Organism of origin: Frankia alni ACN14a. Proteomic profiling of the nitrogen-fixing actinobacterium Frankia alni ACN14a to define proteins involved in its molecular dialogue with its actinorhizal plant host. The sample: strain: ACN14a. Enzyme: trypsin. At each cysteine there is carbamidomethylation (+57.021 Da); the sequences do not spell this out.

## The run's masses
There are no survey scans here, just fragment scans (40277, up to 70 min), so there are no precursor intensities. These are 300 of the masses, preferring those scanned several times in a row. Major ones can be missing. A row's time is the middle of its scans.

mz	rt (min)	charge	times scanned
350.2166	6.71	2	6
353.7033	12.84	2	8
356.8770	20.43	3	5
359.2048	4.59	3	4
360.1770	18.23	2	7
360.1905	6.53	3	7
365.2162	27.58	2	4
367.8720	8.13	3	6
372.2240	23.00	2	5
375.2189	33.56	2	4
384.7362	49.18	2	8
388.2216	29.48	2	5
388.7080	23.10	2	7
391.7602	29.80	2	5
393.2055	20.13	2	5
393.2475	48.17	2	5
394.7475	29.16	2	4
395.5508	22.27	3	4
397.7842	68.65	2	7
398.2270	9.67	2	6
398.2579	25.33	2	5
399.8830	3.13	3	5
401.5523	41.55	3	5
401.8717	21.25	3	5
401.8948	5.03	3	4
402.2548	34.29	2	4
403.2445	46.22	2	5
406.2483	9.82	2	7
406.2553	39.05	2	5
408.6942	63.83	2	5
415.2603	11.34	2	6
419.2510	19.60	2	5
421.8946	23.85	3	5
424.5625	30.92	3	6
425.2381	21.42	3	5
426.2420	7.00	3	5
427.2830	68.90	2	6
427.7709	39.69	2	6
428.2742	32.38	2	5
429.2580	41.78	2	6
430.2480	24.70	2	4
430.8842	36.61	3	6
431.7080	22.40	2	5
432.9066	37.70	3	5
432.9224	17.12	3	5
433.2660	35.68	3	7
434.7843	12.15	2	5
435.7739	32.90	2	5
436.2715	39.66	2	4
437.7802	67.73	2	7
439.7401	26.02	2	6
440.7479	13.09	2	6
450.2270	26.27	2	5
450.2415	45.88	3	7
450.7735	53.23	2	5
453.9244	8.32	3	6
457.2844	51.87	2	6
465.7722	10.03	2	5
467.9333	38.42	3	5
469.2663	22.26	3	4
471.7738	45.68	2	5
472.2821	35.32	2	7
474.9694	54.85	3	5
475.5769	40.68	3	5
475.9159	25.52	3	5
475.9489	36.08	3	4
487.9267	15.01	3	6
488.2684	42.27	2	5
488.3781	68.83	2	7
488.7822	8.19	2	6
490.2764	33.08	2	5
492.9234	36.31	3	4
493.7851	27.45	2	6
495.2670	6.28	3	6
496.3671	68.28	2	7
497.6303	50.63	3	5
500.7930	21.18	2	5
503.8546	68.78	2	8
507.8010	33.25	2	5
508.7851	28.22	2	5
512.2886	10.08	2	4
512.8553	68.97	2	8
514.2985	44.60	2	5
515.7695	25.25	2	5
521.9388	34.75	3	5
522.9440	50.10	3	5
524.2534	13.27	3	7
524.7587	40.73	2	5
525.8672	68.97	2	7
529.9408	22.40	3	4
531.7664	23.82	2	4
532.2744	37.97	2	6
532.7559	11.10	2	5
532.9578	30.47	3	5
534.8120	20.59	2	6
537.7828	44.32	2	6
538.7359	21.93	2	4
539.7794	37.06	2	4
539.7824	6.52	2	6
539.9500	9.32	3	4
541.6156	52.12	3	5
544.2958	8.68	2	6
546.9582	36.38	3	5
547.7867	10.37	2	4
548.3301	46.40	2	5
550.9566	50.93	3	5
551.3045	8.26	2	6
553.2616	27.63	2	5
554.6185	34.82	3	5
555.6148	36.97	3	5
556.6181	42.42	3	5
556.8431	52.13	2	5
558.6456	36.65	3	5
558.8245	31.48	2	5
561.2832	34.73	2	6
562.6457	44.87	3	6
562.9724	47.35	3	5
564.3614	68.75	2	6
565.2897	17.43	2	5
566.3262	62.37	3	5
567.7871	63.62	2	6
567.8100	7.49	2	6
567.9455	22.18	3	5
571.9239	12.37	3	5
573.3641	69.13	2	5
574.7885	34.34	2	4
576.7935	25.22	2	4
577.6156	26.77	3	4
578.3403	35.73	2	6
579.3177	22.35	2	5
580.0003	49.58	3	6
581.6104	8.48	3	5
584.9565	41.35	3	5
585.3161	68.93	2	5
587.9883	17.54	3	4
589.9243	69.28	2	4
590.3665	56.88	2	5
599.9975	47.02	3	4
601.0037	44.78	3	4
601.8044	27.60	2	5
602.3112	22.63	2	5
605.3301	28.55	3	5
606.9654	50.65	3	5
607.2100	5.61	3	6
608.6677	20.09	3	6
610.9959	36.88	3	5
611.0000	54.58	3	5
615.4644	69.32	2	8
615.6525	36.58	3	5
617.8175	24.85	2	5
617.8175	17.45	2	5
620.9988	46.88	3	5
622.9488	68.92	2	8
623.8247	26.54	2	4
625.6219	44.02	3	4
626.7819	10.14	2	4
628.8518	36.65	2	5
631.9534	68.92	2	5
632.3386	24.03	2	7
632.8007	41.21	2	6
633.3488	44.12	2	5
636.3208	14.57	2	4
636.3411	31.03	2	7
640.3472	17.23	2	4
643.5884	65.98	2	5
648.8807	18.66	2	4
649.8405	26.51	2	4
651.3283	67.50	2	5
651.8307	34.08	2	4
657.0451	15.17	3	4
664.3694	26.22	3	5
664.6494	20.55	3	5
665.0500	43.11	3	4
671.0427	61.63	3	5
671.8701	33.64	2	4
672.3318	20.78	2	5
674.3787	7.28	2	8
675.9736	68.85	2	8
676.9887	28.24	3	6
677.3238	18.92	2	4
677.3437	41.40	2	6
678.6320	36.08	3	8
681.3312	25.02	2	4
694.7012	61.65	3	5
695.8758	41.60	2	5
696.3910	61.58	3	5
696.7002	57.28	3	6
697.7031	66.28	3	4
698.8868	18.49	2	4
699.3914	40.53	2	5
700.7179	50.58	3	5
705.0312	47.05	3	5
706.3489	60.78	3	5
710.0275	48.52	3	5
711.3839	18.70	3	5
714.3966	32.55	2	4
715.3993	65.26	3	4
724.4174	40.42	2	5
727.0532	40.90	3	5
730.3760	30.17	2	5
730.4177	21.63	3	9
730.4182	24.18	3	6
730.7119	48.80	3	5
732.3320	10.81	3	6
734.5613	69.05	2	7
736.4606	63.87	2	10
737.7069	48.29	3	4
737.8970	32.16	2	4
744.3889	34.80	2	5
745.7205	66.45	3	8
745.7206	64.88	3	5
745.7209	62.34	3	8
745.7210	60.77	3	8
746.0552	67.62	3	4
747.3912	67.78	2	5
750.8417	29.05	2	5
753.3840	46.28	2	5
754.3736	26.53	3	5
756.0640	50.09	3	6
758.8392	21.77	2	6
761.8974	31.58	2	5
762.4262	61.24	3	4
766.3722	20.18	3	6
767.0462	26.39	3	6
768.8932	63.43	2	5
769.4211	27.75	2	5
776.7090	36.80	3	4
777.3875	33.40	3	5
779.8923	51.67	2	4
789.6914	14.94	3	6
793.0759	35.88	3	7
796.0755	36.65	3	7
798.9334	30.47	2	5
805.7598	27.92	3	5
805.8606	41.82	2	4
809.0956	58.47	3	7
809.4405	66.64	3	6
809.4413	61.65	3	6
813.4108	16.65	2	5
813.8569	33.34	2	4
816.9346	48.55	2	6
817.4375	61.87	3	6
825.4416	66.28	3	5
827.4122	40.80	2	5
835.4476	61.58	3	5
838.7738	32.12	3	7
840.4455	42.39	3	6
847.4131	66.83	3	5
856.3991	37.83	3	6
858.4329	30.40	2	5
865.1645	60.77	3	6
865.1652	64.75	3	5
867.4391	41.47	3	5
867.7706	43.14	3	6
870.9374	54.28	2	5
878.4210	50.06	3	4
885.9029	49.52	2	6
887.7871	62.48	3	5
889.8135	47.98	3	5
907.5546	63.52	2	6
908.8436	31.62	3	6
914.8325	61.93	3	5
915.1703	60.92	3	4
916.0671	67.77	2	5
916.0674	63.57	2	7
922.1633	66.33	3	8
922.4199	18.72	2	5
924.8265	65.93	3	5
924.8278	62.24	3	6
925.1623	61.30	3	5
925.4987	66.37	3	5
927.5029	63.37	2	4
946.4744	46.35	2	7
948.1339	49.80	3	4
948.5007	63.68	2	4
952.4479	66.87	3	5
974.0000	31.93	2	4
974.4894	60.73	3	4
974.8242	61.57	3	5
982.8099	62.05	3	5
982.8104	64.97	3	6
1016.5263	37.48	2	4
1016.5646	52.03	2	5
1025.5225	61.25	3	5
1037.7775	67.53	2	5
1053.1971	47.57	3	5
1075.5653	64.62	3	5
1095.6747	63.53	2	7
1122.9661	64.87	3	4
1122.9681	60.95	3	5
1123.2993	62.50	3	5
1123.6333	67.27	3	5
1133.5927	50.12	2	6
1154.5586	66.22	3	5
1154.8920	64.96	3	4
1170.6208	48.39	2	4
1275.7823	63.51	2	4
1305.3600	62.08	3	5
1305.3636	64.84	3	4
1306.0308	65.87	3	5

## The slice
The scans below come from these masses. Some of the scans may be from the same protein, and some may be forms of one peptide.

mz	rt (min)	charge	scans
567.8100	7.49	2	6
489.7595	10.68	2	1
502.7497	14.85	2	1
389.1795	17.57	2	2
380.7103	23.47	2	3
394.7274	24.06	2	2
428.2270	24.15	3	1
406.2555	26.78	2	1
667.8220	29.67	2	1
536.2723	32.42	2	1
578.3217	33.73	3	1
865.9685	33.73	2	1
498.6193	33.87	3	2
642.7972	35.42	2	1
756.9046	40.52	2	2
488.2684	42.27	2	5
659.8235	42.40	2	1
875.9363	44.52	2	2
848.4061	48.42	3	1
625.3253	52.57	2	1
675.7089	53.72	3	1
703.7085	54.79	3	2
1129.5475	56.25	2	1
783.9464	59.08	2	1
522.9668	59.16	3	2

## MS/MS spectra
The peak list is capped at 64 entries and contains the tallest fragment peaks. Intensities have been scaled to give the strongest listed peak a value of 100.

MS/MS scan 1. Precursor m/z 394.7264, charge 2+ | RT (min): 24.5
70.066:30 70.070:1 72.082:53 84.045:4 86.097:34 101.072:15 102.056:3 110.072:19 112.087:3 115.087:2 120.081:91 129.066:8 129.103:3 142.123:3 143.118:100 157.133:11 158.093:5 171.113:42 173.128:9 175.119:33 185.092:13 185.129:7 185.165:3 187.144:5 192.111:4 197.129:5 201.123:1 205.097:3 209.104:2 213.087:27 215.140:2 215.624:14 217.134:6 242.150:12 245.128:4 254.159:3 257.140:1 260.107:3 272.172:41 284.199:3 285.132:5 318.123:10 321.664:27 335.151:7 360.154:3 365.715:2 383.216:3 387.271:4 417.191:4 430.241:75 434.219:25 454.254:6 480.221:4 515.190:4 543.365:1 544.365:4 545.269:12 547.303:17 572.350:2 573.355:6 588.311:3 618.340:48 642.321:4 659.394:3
Suggested sequence: AVALVCR (firm)
Fragment annotation: 72.082 imm. V; 86.097 imm. L/I; 112.087 imm. R-NH3; 143.118 a2; 157.133 int. AL-CO; 158.093 y1-NH3; 171.113 b2; 175.119 y1; 185.129 int. AL; 242.150 b3; 260.107 int. VC; 284.199 int. VAL; 318.123 y2-NH3; 335.151 y2; 417.191 y3-NH3; 434.219 y3; 547.303 y4; 618.340 y5
Probable second peptide in the scan: FPDPASR, 2+, precursor 395.20. Ions: 245.128 b2; 360.154 b3; 430.241 y4; 545.269 y5; 642.321 y6

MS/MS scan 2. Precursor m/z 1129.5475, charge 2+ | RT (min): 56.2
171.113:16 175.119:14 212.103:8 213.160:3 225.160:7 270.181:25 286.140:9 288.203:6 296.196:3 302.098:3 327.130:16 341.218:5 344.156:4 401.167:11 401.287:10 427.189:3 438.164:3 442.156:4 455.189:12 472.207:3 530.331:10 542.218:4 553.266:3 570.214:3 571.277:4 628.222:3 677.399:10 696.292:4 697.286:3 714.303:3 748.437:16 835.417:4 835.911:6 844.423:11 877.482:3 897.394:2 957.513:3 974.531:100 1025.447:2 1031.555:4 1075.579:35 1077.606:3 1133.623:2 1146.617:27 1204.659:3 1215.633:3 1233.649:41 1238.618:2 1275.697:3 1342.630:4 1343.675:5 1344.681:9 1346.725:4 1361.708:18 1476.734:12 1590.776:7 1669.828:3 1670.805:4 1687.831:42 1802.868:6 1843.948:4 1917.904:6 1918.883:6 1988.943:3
Suggested sequence: GLVADDPNDQSATPEAFELLR (firm)
Fragment annotation: 171.113 b2; 175.119 y1; 212.103 int. PN; 213.160 int. LV; 270.181 b3; 286.140 int. VAD; 288.203 y2; 302.098 int. ADD; 327.130 int. DPN; 341.218 b4; 401.167 int. VADD; 401.287 y3; 442.156 int. DDPN; 455.189 int. PNDQ; 530.331 y4; 542.218 int. PNDQS; 553.266 b6-H2O; 571.277 b6; 677.399 y5; 748.437 y6; 835.417 y15-H2O++; 835.911 y15-NH3++; 844.423 y15++; 877.482 y7; 897.394 b9; 957.513 y8-NH3; 974.531 y8; 1025.447 b10; 1075.579 y9; 1146.617 y10; 1215.633 y11-H2O; 1233.649 y11; 1344.681 y12-NH3; 1361.708 y12; 1476.734 y13; 1590.776 y14; 1669.828 y15-H2O; 1670.805 y15-NH3; 1687.831 y15; 1802.868 y16

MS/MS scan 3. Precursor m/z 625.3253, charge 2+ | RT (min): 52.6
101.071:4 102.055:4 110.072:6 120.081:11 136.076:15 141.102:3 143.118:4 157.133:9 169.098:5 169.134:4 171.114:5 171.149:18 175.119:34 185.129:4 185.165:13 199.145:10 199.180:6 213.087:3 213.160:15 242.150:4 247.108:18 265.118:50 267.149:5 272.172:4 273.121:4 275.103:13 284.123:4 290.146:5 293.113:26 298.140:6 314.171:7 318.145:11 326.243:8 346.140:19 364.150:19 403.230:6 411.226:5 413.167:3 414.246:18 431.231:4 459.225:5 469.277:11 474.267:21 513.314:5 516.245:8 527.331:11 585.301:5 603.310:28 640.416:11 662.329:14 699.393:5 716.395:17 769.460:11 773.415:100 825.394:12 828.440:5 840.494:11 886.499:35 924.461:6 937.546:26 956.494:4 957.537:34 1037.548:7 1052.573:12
Suggested sequence: EYALGLEALDR (firm)
Fragment annotation: 102.055 a1; 136.076 imm. Y; 143.118 int. LG-CO; 157.133 int. AL-CO; 171.114 int. LG; 175.119 y1; 185.129 int. AL; 242.150 int. ALG; 265.118 a2; 273.121 y2-NH3; 275.103 b2-H2O; 290.146 y2; 293.113 b2; 314.171 int. LEA; 346.140 b3-H2O; 364.150 b3; 403.230 y3; 459.225 b4-H2O; 474.267 y4; 516.245 b5-H2O; 585.301 y5-H2O; 603.310 y5; 716.395 y6; 773.415 y7; 886.499 y8; 957.537 y9
Probable second peptide in the scan: LVLVYPMTTGR, 2+, precursor 625.35. Ions: 213.160 b2; 326.243 b3; 662.329 y6; 825.394 y7; 924.461 y8; 1037.548 y9

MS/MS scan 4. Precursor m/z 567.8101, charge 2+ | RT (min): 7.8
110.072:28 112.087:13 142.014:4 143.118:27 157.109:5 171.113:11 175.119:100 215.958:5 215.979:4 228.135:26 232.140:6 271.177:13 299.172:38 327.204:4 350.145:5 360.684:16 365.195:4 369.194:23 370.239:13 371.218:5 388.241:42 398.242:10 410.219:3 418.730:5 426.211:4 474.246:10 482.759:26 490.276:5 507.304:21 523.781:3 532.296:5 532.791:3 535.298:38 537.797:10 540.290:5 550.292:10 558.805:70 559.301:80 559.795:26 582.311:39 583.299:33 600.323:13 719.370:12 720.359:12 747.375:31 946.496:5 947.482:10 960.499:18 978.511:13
Suggested sequence: AVGAVHPDGRR (firm)
Fragment annotation: 110.072 imm. H; 112.087 imm. R-NH3; 143.118 a2; 157.109 y1-H2O; 171.113 b2; 175.119 y1; 228.135 b3; 271.177 a4; 299.172 b4; 327.204 int. VGAV; 350.145 int. HPD; 360.684 y6-NH3++; 365.195 b8-H2O++; 369.194 y6++; 371.218 y3-NH3; 388.241 y3; 398.242 b5; 410.219 y7-NH3++; 418.730 y7++; 426.211 int. PDGR; 474.246 y9-NH3++; 482.759 y9++; 507.304 a6; 523.781 y10-NH3++; 532.296 y10++; 535.298 b6; 558.805 parent-H2O++; 559.301 parent-NH3++; 582.311 y5-H2O; 583.299 y5-NH3; 600.323 y5; 719.370 y6-H2O; 720.359 y6-NH3; 747.375 b8; 946.496 y9-H2O; 947.482 y9-NH3; 960.499 b10

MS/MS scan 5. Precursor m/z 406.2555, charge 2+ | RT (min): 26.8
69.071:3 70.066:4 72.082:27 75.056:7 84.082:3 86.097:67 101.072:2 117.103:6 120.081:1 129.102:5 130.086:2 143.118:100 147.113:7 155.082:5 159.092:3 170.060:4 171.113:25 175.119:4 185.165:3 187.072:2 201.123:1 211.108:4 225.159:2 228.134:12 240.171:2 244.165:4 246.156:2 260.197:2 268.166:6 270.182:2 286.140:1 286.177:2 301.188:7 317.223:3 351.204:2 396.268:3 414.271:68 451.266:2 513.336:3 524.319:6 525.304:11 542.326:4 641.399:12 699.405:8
Suggested sequence: GIVQPGLK (firm)
Fragment annotation: 70.066 imm. P; 72.082 imm. V; 84.082 imm. K-NH3; 86.097 imm. L/I; 101.072 imm. Q; 129.102 y1-H2O; 130.086 y1-NH3; 143.118 a2; 147.113 y1; 155.082 int. PG; 171.113 b2; 228.134 int. VQ; 260.197 y2; 268.166 int. PGL; 270.182 b3; 414.271 y4; 525.304 y5-NH3; 542.326 y5; 641.399 y6

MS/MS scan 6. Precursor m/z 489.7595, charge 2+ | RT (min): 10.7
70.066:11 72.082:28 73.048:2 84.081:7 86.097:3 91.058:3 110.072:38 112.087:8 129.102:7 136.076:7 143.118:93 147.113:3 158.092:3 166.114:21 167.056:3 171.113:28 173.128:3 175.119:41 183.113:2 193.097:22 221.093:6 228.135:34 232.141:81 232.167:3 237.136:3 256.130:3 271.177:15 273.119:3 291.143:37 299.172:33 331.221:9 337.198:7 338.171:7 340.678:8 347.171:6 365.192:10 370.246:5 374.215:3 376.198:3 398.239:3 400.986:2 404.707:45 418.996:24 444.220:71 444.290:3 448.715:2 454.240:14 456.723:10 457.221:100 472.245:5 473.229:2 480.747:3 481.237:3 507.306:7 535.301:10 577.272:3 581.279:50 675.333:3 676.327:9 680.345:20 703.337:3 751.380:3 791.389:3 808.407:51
Compared with scan 4, the neutral mass is about 156.10 Da lighter. Recurring here: that scan's b2, b3, b4, b5, b6 and y1. Moved by the same mass, divided by the ion's charge: that scan's y3 to 232.141 (y2 here), y5 to 444.220 (y4 here), y6++ to 291.143 (y5++ here), y7++ to 340.678 (y6++ here), y9++ to 404.707 (y8++ here).
Suggested sequence: AVGAVHPDGR (firm)
Fragment annotation: 70.066 imm. P; 72.082 imm. V; 110.072 imm. H; 112.087 imm. R-NH3; 143.118 a2; 158.092 y1-NH3; 171.113 b2; 175.119 y1; 228.135 b3; 232.141 y2; 237.136 int. VH; 271.177 a4; 291.143 y5++; 299.172 b4; 340.678 y6++; 347.171 y3; 365.192 b8-H2O++; 370.246 a5; 376.198 y7++; 398.239 b5; 404.707 y8++; 444.220 y4; 454.240 y9++; 507.306 a6; 535.301 b6; 581.279 y5; 680.345 y6; 751.380 y7; 808.407 y8

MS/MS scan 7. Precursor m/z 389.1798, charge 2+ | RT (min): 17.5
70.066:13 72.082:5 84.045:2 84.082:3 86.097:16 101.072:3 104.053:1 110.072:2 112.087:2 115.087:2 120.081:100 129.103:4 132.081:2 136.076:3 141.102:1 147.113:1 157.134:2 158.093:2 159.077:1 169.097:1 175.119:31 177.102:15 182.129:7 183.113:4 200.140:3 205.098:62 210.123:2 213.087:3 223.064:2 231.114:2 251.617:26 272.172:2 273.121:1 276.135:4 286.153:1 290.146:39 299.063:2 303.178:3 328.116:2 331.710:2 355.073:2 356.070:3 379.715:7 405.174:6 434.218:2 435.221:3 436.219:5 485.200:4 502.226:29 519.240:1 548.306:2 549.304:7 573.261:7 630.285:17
Suggested sequence: FGAPDDR (firm)
Fragment annotation: 70.066 imm. P; 112.087 imm. R-NH3; 120.081 imm. F; 141.102 int. AP-CO; 158.093 y1-NH3; 169.097 int. AP; 175.119 y1; 177.102 a2; 205.098 b2; 213.087 int. PD; 251.617 y4++; 273.121 y2-NH3; 276.135 b3; 290.146 y2; 328.116 int. PDD; 405.174 y3; 485.200 y4-NH3; 502.226 y4; 573.261 y5; 630.285 y6

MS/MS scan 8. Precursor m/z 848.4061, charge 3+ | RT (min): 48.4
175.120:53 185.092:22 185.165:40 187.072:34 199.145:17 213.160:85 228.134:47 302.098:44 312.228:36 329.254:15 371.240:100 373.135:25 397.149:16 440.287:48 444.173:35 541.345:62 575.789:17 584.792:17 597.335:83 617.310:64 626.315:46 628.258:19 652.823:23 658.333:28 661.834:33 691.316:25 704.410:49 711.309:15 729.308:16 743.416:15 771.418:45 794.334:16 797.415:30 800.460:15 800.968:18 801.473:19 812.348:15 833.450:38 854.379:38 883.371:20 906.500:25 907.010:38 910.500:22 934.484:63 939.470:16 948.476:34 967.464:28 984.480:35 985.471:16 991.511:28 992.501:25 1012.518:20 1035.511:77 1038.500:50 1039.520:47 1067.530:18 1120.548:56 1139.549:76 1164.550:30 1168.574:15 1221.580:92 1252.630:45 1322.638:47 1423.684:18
Suggested sequence: VRELCLYGETTGESDEYGLPVR (firm)
Fragment annotation: 175.120 y1; 371.240 y3; 541.345 y5; 652.823 b11-H2O++; 658.333 b5; 661.834 b11++; 704.410 y6; 771.418 b6; 833.450 y7; 934.484 b7; 948.476 y8; 991.511 b8; 1035.511 y9; 1120.548 b9; 1164.550 y10; 1221.580 b10; 1322.638 b11; 1423.684 y13

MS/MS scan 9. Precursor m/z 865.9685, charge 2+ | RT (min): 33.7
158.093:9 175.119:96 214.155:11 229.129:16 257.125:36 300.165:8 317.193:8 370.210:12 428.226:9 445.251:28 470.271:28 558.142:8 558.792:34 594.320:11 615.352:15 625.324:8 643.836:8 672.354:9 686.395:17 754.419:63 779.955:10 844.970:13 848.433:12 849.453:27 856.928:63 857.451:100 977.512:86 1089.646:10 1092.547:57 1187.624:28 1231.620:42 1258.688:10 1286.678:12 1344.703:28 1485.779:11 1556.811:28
Suggested sequence: AGQLLRDQYAAVGAAAR (firm)
Fragment annotation: 158.093 y1-NH3; 175.119 y1; 229.129 a3; 257.125 b3; 300.165 y3-NH3; 317.193 y3; 370.210 b4; 428.226 y5-NH3; 445.251 y5; 558.792 b10++; 594.320 b11++; 615.352 y7; 643.836 b12++; 672.354 b13++; 686.395 y8; 754.419 b7; 849.453 y9; 857.451 parent-NH3++; 977.512 y10; 1092.547 y11; 1187.624 b11; 1231.620 y12-NH3; 1258.688 a12; 1286.678 b12; 1344.703 y13-NH3; 1485.779 b15; 1556.811 b16

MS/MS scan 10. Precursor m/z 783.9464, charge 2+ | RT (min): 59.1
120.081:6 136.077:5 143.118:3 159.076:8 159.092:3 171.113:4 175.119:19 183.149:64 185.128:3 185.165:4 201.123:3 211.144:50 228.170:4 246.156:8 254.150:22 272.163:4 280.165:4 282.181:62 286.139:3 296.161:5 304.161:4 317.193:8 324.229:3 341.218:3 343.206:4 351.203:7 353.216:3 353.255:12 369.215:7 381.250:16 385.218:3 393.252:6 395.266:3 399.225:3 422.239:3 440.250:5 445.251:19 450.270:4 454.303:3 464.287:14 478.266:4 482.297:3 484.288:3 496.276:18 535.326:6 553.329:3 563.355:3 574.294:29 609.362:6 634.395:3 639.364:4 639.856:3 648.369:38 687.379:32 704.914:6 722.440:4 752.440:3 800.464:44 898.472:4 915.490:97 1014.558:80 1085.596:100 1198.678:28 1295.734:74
Suggested sequence: ASLPLAVDLLEQAAR (firm)
Fragment annotation: 143.118 int. AV-CO; 159.076 b2; 171.113 int. AV; 175.119 y1; 183.149 int. LP-CO; 185.128 int. LA; 201.123 int. SL; 211.144 int. LP; 246.156 y2; 254.150 b3-H2O; 272.163 b3; 282.181 int. PLA; 286.139 int. AVD; 317.193 y3; 324.229 int. LPL; 341.218 a4; 351.203 b4-H2O; 369.215 b4; 381.250 int. PLAV; 395.266 int. LPLA; 399.225 int. LAVD; 445.251 y4; 454.303 a5; 464.287 b5-H2O; 482.297 b5; 496.276 int. PLAVD; 535.326 b6-H2O; 553.329 b6; 574.294 y5; 609.362 int. PLAVDL; 634.395 b7-H2O; 639.364 y12-H2O++; 639.856 y12-NH3++; 648.369 y12++; 687.379 y6; 704.914 y13++; 800.464 y7; 898.472 y8-NH3; 915.490 y8; 1014.558 y9; 1085.596 y10; 1198.678 y11; 1295.734 y12

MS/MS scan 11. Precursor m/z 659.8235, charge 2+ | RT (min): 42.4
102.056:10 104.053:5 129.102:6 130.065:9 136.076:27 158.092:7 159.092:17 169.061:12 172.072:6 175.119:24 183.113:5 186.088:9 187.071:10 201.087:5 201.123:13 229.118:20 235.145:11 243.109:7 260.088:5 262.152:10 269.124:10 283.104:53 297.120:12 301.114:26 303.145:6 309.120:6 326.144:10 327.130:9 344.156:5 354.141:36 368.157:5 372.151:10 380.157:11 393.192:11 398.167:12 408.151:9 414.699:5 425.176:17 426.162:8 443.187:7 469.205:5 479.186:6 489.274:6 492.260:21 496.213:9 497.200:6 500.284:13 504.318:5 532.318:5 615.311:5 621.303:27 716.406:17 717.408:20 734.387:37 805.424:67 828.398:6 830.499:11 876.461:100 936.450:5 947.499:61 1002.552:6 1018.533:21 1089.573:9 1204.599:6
Suggested sequence: EGNAAAALEVMSR (firm)
Fragment annotation: 102.056 a1; 104.053 imm. M; 158.092 y1-NH3; 169.061 b2-H2O; 172.072 int. GN; 175.119 y1; 186.088 int. NA; 187.071 b2; 201.123 int. EV-CO; 229.118 int. EV; 243.109 int. GNA; 262.152 y2; 283.104 b3-H2O; 301.114 b3; 344.156 a4; 354.141 b4-H2O; 372.151 b4; 393.192 y3; 425.176 b5-H2O; 426.162 b5-NH3; 443.187 b5; 492.260 y4; 496.213 b6-H2O; 497.200 b6-NH3; 621.303 y5; 734.387 y6; 805.424 y7; 876.461 y8; 947.499 y9; 1018.533 y10

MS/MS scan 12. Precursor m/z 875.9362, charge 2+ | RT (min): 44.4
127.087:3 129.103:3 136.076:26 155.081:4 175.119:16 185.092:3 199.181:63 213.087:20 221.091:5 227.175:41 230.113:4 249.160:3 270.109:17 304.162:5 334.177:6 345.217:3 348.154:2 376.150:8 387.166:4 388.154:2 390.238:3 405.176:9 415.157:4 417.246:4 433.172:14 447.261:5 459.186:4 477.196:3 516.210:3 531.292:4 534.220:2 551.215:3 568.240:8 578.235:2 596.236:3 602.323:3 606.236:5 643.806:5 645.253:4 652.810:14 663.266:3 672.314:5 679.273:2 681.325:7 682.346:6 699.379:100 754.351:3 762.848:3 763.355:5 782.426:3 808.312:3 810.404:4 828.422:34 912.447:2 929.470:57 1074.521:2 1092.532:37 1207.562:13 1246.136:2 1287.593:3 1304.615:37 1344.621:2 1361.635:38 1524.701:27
Suggested sequence: IIYGPDYTEPANLER (firm)
Fragment annotation: 127.087 int. GP-CO; 136.076 imm. Y; 155.081 int. GP; 175.119 y1; 185.092 int. PD-CO; 199.181 a2; 213.087 int. PD; 221.091 int. YG; 227.175 b2; 270.109 int. GPD; 304.162 y2; 334.177 int. IYG; 376.150 int. PDY; 390.238 b3; 417.246 y3; 433.172 int. YGPD; 447.261 b4; 477.196 int. PDYT; 531.292 y4; 602.323 y5; 643.806 y11-H2O++; 652.810 y11++; 672.314 y12-H2O++; 681.325 y12++; 682.346 y6-NH3; 699.379 y6; 762.848 y13++; 763.355 y13++ 13C; 810.404 y7-H2O; 828.422 y7; 912.447 y8-NH3; 929.470 y8; 1074.521 y9-H2O; 1092.532 y9; 1207.562 y10; 1287.593 y11-NH3; 1304.615 y11; 1361.635 y12; 1524.701 y13

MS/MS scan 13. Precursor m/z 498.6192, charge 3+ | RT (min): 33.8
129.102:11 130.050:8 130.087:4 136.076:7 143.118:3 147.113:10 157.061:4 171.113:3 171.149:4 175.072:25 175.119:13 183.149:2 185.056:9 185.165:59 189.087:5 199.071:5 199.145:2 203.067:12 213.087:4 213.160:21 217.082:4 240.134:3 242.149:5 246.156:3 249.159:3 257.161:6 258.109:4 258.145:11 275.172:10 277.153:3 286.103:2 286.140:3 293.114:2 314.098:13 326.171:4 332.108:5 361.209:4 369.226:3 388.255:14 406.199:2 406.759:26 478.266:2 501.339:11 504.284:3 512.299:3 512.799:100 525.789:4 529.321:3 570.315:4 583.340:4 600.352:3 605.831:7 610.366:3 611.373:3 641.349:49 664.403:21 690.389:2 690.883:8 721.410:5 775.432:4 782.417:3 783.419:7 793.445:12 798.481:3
Suggested sequence: LVAADPDLVAPTRR (firm)
Fragment annotation: 143.118 int. VA-CO; 171.113 int. VA; 175.119 y1; 185.165 a2; 213.087 int. DP; 213.160 b2; 242.149 int. VAA; 258.109 int. AAD; 326.171 int. PDL; 406.759 y7++; 504.284 y9-NH3++; 512.299 y4-NH3; 512.799 y9++; 529.321 y4; 570.315 y10++; 600.352 y5; 605.831 y11++; 641.349 y12++; 690.883 y13++
Probable second peptide in the scan: DSEYLLQK, 2+, precursor 498.26. Ions: 147.113 y1; 203.067 b2; 275.172 y2; 332.108 b3; 388.255 y3; 501.339 y4; 664.403 y5; 793.445 y6

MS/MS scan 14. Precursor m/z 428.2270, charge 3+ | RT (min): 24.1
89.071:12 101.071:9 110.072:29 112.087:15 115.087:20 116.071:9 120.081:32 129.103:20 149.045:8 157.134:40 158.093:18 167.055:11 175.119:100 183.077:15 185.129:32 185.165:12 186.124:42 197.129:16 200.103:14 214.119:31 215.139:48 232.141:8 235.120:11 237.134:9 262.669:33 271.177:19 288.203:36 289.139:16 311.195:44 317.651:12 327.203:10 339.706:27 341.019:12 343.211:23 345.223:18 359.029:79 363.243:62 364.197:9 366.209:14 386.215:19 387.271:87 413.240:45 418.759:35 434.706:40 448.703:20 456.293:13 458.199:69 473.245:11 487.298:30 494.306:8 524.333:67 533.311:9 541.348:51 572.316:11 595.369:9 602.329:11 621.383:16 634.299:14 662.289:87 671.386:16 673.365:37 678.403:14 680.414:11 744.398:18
Suggested sequence: ADRDFGPHVLR (firm)
Fragment annotation: 110.072 imm. H; 112.087 imm. R-NH3; 120.081 imm. F; 158.093 y1-NH3; 175.119 y1; 235.120 int. PH; 237.134 int. HV; 262.669 y4++; 271.177 y2-NH3; 288.203 y2; 311.195 y5++; 339.706 y6++; 387.271 y3; 413.240 y7++; 448.703 b8++; 458.199 b4; 524.333 y4; 621.383 y5; 634.299 a6; 662.289 b6; 678.403 y6

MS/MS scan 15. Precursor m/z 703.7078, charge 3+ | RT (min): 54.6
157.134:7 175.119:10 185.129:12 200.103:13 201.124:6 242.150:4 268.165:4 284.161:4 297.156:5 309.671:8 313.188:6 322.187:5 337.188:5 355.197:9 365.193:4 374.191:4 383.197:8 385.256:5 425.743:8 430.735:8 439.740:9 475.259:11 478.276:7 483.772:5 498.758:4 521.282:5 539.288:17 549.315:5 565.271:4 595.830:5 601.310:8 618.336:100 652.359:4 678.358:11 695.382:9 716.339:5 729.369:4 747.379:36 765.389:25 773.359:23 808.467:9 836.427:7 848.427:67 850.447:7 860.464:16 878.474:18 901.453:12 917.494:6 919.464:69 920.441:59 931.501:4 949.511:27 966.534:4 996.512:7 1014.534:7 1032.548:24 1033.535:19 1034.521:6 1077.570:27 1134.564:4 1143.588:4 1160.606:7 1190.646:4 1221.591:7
Suggested sequence: IGHGLAESLAQLATEPAQFR (firm)
Fragment annotation: 175.119 y1; 200.103 int. AQ; 201.124 int. SL; 242.150 int. QL; 297.156 int. PAQ; 309.671 y5++; 313.188 int. LAQ; 322.187 y2; 365.193 b4; 374.191 y6++; 383.197 b8++; 430.735 b9-H2O++; 439.740 b9++; 475.259 b10++; 478.276 b5; 521.282 y4; 539.288 b11++; 549.315 b6; 595.830 b12++; 601.310 y5-NH3; 618.336 y5; 678.358 b7; 729.369 y6-H2O; 747.379 y6; 765.389 b8; 848.427 y7; 860.464 b9-H2O; 878.474 b9; 901.453 y8-H2O; 919.464 y8; 931.501 b10-H2O; 949.511 b10; 1014.534 y9-H2O; 1032.548 y9; 1077.570 b11; 1143.588 y10-NH3; 1160.606 y10; 1190.646 b12
Probable second peptide in the scan: LASTIFGGYFSSR, 2+, precursor 703.36. Ions: 185.129 b2; 716.339 y6; 773.359 y7; 1134.564 y10; 1221.591 y11

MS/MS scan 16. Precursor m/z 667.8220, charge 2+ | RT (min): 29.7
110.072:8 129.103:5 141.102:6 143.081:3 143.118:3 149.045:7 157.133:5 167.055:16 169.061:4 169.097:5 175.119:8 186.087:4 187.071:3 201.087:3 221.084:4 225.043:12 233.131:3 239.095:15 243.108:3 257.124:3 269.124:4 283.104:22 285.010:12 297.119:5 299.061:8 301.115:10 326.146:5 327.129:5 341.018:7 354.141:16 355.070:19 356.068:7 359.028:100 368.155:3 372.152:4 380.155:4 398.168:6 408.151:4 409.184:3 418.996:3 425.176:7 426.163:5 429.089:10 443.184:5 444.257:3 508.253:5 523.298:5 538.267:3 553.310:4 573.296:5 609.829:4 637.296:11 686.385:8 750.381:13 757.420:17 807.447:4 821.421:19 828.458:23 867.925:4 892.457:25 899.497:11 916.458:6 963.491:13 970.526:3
Against scan 11, the neutral mass is about 16.00 Da heavier. Shared peaks include that scan's b2, b3, b4, b5 and y1. Moved by the same mass: that scan's y3 to 409.184, y4 to 508.253, y5 to 637.296, y6 to 750.381, y7 to 821.421.
Suggested sequence: EGNAAAALEVM[Oxidation]SR (firm)
Fragment annotation: 169.061 b2-H2O; 175.119 y1; 187.071 b2; 243.108 int. GNA; 257.124 int. NAA; 283.104 b3-H2O; 301.115 b3; 354.141 b4-H2O; 372.152 b4; 409.184 y3; 425.176 b5-H2O; 426.163 b5-NH3; 443.184 b5; 444.257 y4-CH4SO; 508.253 y4; 573.296 y5-CH4SO; 637.296 y5; 686.385 y6-CH4SO; 750.381 y6; 757.420 y7-CH4SO; 821.421 y7; 828.458 y8-CH4SO; 892.457 y8; 899.497 y9-CH4SO; 963.491 y9; 970.526 y10-CH4SO

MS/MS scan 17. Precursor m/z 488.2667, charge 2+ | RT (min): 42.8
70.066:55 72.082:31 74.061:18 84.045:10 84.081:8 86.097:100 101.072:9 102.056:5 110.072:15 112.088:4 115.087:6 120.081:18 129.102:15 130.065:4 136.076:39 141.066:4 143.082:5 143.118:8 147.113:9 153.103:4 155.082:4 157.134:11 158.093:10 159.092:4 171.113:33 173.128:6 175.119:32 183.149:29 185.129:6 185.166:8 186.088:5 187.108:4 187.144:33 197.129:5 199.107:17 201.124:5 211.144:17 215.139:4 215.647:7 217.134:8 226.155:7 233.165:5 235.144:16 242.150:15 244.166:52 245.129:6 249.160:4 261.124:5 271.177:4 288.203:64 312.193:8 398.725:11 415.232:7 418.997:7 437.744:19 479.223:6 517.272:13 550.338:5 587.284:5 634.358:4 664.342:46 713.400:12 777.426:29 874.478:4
Suggested sequence: TPLFNDLR (firm)
Fragment annotation: 70.066 imm. P; 74.061 a1; 86.097 imm. L/I; 112.088 imm. R-NH3; 120.081 imm. F; 158.093 y1-NH3; 171.113 a2; 175.119 y1; 183.149 int. PL-CO; 199.107 b2; 211.144 int. PL; 271.177 y2-NH3; 288.203 y2; 312.193 b3; 437.744 y7++; 517.272 y4; 587.284 int. PLFND; 664.342 y5; 777.426 y6; 874.478 y7

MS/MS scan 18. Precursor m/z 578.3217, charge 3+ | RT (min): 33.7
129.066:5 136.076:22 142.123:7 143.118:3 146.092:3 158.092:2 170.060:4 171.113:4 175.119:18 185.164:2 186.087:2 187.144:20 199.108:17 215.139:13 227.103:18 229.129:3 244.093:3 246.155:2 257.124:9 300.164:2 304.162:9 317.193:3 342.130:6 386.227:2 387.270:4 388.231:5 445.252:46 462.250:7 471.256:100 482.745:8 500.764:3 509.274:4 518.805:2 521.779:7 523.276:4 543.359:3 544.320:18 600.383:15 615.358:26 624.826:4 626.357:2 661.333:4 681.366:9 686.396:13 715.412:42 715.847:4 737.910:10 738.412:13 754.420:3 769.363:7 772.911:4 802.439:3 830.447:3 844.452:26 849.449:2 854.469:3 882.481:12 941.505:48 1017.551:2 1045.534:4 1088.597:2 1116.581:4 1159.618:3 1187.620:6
Suggested sequence: AGQLLRDQYAAVGAAAR with an M+2 precursor (good)
Fragment annotation: 129.066 b2; 136.076 imm. Y; 158.092 y1-NH3; 175.119 y1; 229.129 a3; 246.155 y2; 257.124 b3; 300.164 y3-NH3; 317.193 y3; 388.231 y4; 445.252 y5; 523.276 b9++; 544.320 y6; 615.358 y7; 624.826 y12++; 681.366 y13++; 686.396 y8; 737.910 y14++; 738.412 y14++ 13C; 754.420 b7; 830.447 y16++; 849.449 y9; 882.481 b8; 1017.551 a9; 1045.534 b9; 1116.581 b10; 1159.618 a11; 1187.620 b11

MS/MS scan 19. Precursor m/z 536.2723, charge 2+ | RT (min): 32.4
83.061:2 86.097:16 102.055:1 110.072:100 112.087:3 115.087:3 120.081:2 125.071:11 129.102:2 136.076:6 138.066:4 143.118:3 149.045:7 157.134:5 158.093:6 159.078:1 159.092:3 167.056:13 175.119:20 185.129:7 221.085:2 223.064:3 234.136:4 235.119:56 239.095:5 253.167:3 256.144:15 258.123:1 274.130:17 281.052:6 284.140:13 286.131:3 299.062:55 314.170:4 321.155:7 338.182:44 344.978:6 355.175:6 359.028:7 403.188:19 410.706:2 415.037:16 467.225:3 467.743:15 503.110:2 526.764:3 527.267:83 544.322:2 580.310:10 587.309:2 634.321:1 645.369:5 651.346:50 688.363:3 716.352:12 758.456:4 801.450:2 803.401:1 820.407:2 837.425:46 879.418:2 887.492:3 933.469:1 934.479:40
Suggested sequence: HPWALEYR (firm)
Fragment annotation: 86.097 imm. L/I; 102.055 imm. E; 110.072 imm. H; 112.087 imm. R-NH3; 136.076 imm. Y; 157.134 int. AL-CO; 158.093 y1-NH3; 159.092 imm. W; 175.119 y1; 185.129 int. AL; 235.119 b2; 256.144 int. PW-CO; 258.123 int. WA; 284.140 int. PW; 314.170 int. ALE; 321.155 y2-NH3; 338.182 y2; 355.175 int. PWA; 403.188 b3-H2O; 410.706 y6-NH3++; 467.225 y3; 467.743 y7++; 527.267 parent-H2O++; 580.310 y4; 587.309 b5-H2O; 634.321 y5-NH3; 651.346 y5; 716.352 b6-H2O; 820.407 y6-NH3; 837.425 y6; 879.418 b7-H2O; 934.479 y7

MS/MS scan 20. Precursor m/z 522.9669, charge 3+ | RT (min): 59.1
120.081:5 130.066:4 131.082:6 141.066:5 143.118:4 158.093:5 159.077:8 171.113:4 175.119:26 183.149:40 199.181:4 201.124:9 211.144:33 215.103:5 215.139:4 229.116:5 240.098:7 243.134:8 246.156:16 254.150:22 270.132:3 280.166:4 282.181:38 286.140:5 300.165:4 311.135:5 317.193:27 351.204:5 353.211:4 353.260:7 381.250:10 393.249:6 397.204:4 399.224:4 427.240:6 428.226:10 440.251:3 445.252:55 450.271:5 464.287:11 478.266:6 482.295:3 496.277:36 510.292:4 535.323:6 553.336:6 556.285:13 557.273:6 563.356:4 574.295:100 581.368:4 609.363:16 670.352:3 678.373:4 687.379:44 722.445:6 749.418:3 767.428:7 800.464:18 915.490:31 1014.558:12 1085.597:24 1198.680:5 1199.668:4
Same neutral mass as scan 10, at another charge and at about the same time. Shared peaks include that scan's y4, y5, y6, y7, y8, y9, y10 and y11.
Suggested sequence: ASLPLAVDLLEQAAR (firm)
Fragment annotation: 131.082 a2; 141.066 b2-H2O; 143.118 int. AV-CO; 158.093 y1-NH3; 159.077 b2; 171.113 int. AV; 175.119 y1; 183.149 int. LP-CO; 201.124 int. SL; 211.144 int. LP; 215.103 int. VD; 215.139 int. LE-CO; 229.116 int. DL; 243.134 int. LE; 246.156 y2; 254.150 b3-H2O; 282.181 int. PLA; 286.140 int. AVD; 300.165 y3-NH3; 317.193 y3; 351.204 b4-H2O; 381.250 int. PLAV; 399.224 int. LAVD; 427.240 y4-H2O; 428.226 y4-NH3; 445.252 y4; 464.287 b5-H2O; 482.295 b5; 496.277 int. PLAVD; 535.323 b6-H2O; 553.336 b6; 556.285 y5-H2O; 557.273 y5-NH3; 574.295 y5; 609.363 int. PLAVDL; 670.352 y6-NH3; 687.379 y6; 749.418 b8-H2O; 767.428 b8; 800.464 y7; 915.490 y8; 1014.558 y9; 1085.597 y10; 1198.680 y11

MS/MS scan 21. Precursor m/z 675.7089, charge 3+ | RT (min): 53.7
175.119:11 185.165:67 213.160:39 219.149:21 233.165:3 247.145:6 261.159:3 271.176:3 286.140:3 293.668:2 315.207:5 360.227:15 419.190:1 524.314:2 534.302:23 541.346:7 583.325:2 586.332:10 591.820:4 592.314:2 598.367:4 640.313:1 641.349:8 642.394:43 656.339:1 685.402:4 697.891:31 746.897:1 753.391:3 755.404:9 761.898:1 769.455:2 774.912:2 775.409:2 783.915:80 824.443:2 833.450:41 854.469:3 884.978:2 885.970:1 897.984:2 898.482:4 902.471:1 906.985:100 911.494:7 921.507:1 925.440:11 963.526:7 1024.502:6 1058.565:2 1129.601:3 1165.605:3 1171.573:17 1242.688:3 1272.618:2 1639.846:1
Suggested sequence: VIFVGDLVDRGPDTPGVLR (firm)
Fragment annotation: 175.119 y1; 185.165 a2; 213.160 b2; 219.149 int. FV-CO; 233.165 int. IF-CO; 247.145 int. FV; 261.159 int. IF; 271.176 y5++; 286.140 int. GDL; 360.227 b3; 419.190 int. FVGD; 524.314 y5-NH3; 534.302 y10++; 541.346 y5; 586.332 b11++; 591.820 y11++; 641.349 y12++; 642.394 y6; 697.891 y13++; 746.897 y14-NH3++; 755.404 y14++; 774.912 y15-H2O++; 775.409 y15-NH3++; 783.915 y15++; 824.443 y16-H2O++; 833.450 y16++; 854.469 y8; 897.984 y17-H2O++; 898.482 y17-H2O++ 13C; 906.985 y17++; 911.494 y9; 963.526 y18++; 1165.605 y11-NH3

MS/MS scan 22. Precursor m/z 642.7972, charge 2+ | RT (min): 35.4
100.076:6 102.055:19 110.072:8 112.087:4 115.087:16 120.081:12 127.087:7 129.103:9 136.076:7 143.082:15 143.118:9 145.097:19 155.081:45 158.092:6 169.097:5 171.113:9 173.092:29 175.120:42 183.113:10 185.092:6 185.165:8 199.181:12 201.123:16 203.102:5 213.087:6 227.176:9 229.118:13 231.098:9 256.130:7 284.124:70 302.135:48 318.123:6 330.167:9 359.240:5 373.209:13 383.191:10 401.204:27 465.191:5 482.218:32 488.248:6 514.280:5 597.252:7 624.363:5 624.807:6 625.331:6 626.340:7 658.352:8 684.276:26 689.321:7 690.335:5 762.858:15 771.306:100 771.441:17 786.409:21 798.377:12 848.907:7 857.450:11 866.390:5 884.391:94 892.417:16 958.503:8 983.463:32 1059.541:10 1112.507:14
Suggested sequence: ATEVISSDFCR (firm)
Fragment annotation: 102.055 imm. E; 112.087 imm. R-NH3; 120.081 imm. F; 145.097 a2; 155.081 b2-H2O; 158.092 y1-NH3; 173.092 b2; 175.120 y1; 183.113 int. IS-H2O; 201.123 int. IS; 203.102 int. TE-CO; 213.087 int. TE-H2O; 229.118 int. EV; 231.098 int. TE; 284.124 b3-H2O; 302.135 b3; 318.123 y2-NH3; 330.167 int. TEV; 373.209 a4; 383.191 b4-H2O; 401.204 b4; 465.191 y3-NH3; 482.218 y3; 597.252 y4; 684.276 y5; 771.306 y6; 866.390 y7-H2O; 884.391 y7; 983.463 y8; 1112.507 y9
Probable second peptide in the scan: ILTTAGASPDALR, 2+, precursor 643.35. Ions: 227.176 b2; 359.240 y3; 658.352 y6; 786.409 y8; 857.450 y9; 958.503 y10; 1059.541 y11

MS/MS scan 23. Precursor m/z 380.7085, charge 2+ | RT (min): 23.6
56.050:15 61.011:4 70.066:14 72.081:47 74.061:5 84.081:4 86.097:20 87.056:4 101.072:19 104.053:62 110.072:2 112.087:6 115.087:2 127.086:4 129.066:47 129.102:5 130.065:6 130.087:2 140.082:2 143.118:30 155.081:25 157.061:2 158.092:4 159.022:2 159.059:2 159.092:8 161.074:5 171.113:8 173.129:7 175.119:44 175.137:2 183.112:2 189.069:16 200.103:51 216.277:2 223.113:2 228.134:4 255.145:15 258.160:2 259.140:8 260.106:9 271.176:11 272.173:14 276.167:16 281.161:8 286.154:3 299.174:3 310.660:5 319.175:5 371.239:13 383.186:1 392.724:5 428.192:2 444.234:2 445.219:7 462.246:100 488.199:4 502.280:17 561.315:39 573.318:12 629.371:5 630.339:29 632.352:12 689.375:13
Suggested sequence: AGAVWTR (firm)
Fragment annotation: 72.081 imm. V; 74.061 imm. T; 101.072 a2; 112.087 imm. R-NH3; 129.066 b2; 143.118 int. AV-CO; 158.092 y1-NH3; 159.092 imm. W; 171.113 int. AV; 175.119 y1; 200.103 b3; 228.134 int. GAV; 258.160 y2-H2O; 259.140 y2-NH3; 271.176 a4; 276.167 y2; 281.161 y4++; 286.154 int. VW; 299.174 b4; 444.234 y3-H2O; 445.219 y3-NH3; 462.246 y3; 561.315 y4; 632.352 y5; 689.375 y6
Probable second peptide in the scan: MGAMVPR, 2+, precursor 381.19. Ions: 189.069 b2; 260.106 b3; 272.173 y2; 371.239 y3; 502.280 y4; 573.318 y5; 630.339 y6

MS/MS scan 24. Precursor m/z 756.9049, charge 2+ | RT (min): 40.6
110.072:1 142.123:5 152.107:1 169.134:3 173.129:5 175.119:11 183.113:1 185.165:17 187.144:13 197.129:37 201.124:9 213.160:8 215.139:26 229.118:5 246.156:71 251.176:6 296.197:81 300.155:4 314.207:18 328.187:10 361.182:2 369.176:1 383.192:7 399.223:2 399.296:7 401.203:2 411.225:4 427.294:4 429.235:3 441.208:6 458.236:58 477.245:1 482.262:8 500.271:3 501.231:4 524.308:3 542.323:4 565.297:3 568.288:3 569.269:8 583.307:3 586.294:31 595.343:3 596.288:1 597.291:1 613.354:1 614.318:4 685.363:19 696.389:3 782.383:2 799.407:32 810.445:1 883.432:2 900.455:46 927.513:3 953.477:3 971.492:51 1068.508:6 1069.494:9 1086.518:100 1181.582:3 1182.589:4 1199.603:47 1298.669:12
Suggested sequence: LTVIDATNVQPDAR (firm)
Fragment annotation: 173.129 int. TV-CO; 175.119 y1; 183.113 int. TV-H2O; 185.165 int. VI-CO; 187.144 a2; 197.129 b2-H2O; 201.124 int. TV; 213.160 int. VI; 215.139 b2; 229.118 int. ID; 246.156 y2; 296.197 b3-H2O; 300.155 int. IDA; 314.207 b3; 328.187 int. VID; 361.182 y3; 399.223 int. VIDA; 399.296 a4; 401.203 int. IDAT; 427.294 b4; 429.235 int. TVID; 441.208 y4-NH3; 458.236 y4; 477.245 y9-H2O++; 524.308 b5-H2O; 542.323 b5; 568.288 y5-H2O; 569.269 y5-NH3; 586.294 y5; 595.343 b6-H2O; 613.354 b6; 685.363 y6; 696.389 b7-H2O; 782.383 y7-NH3; 799.407 y7; 883.432 y8-NH3; 900.455 y8; 927.513 b9; 953.477 y9-H2O; 971.492 y9; 1068.508 y10-H2O; 1069.494 y10-NH3; 1086.518 y10; 1181.582 y11-H2O; 1182.589 y11-H2O 13C; 1199.603 y11; 1298.669 y12

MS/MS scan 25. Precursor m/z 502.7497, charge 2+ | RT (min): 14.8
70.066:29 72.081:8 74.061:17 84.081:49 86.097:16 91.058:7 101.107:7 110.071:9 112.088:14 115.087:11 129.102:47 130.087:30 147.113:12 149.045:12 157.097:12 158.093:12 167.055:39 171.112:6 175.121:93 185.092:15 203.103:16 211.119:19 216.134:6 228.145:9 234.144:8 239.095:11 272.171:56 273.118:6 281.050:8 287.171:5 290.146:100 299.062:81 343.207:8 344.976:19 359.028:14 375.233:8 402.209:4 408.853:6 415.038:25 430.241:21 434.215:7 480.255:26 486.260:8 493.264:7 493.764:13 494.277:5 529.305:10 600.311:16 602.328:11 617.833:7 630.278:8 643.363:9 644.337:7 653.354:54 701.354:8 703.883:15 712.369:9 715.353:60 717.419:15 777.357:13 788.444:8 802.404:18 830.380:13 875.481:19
Relative to scan 7, the neutral mass is about 227.14 Da heavier. Shared peaks include scan 7's y1, y2 and y6.
Suggested sequence: ARFGAPDDR (tentative)
Fragment annotation: 70.066 imm. P; 112.088 imm. R-NH3; 158.093 y1-NH3; 175.121 y1; 211.119 b2-NH3; 228.145 b2; 273.118 y2-NH3; 290.146 y2; 630.278 y6; 715.353 b7; 777.357 y7; 830.380 b8

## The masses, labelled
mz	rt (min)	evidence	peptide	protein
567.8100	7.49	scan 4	AVGAVHPDGRR	Serine/threonine protein phosphatase (Q0RTY8)
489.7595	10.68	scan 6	AVGAVHPDGR	Serine/threonine protein phosphatase (Q0RTY8)
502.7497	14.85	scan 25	ARFGAPDDR (uncertain)	Serine/threonine protein phosphatase (Q0RTY8), if the peptide is right
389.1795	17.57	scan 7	FGAPDDR	Serine/threonine protein phosphatase (Q0RTY8)
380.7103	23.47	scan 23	AGAVWTR	Serine/threonine protein phosphatase (Q0RTY8)
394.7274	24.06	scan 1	AVALVCR	Serine/threonine protein phosphatase (Q0RTY8)
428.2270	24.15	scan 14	ADRDFGPHVLR	Serine/threonine protein phosphatase (Q0RTY8)
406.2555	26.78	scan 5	GIVQPGLK	Serine/threonine protein phosphatase (Q0RTY8)
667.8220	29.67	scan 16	EGNAAAALEVM[Oxidation]SR	Serine/threonine protein phosphatase (Q0RTY8)
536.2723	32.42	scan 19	HPWALEYR	Serine/threonine protein phosphatase (Q0RTY8)
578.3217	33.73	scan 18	AGQLLRDQYAAVGAAAR with an M+2 precursor	Serine/threonine protein phosphatase (Q0RTY8)
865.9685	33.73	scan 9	AGQLLRDQYAAVGAAAR	Serine/threonine protein phosphatase (Q0RTY8)
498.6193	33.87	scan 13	LVAADPDLVAPTRR	Serine/threonine protein phosphatase (Q0RTY8)
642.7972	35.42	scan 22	ATEVISSDFCR	Serine/threonine protein phosphatase (Q0RTY8)
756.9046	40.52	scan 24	LTVIDATNVQPDAR	Serine/threonine protein phosphatase (Q0RTY8)
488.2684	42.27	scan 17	TPLFNDLR	Serine/threonine protein phosphatase (Q0RTY8)
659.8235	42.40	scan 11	EGNAAAALEVMSR	Serine/threonine protein phosphatase (Q0RTY8)
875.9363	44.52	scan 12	IIYGPDYTEPANLER	Serine/threonine protein phosphatase (Q0RTY8)
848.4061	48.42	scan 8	VRELCLYGETTGESDEYGLPVR	Serine/threonine protein phosphatase (Q0RTY8)
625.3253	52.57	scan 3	EYALGLEALDR	Serine/threonine protein phosphatase (Q0RTY8)
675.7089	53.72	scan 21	VIFVGDLVDRGPDTPGVLR	Serine/threonine protein phosphatase (Q0RTY8)
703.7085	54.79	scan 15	IGHGLAESLAQLATEPAQFR	Serine/threonine protein phosphatase (Q0RTY8)
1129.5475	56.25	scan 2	GLVADDPNDQSATPEAFELLR	Serine/threonine protein phosphatase (Q0RTY8)
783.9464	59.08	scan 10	ASLPLAVDLLEQAAR	Serine/threonine protein phosphatase (Q0RTY8)
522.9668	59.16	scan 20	ASLPLAVDLLEQAAR	Serine/threonine protein phosphatase (Q0RTY8)

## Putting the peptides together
- Scans 1, 2, 3, 4, 5, 6, 7, 8, 9, 10, 11, 12, 13, 14, 15, 16, 17, 18, 19, 20, 21, 22, 23 and 24: 21 peptides of Serine/threonine protein phosphatase (FRAAL0280, Q0RTY8). These scans cover residues 60-91, 103-116, 150-160, 198-205, 243-272, 305-324, 364-393, 514-526, 582-588, 597-610, 659-690, 759-772, 815-822, 831-845 and 861-871 of its 900 residues. Scan 25 may belong here too.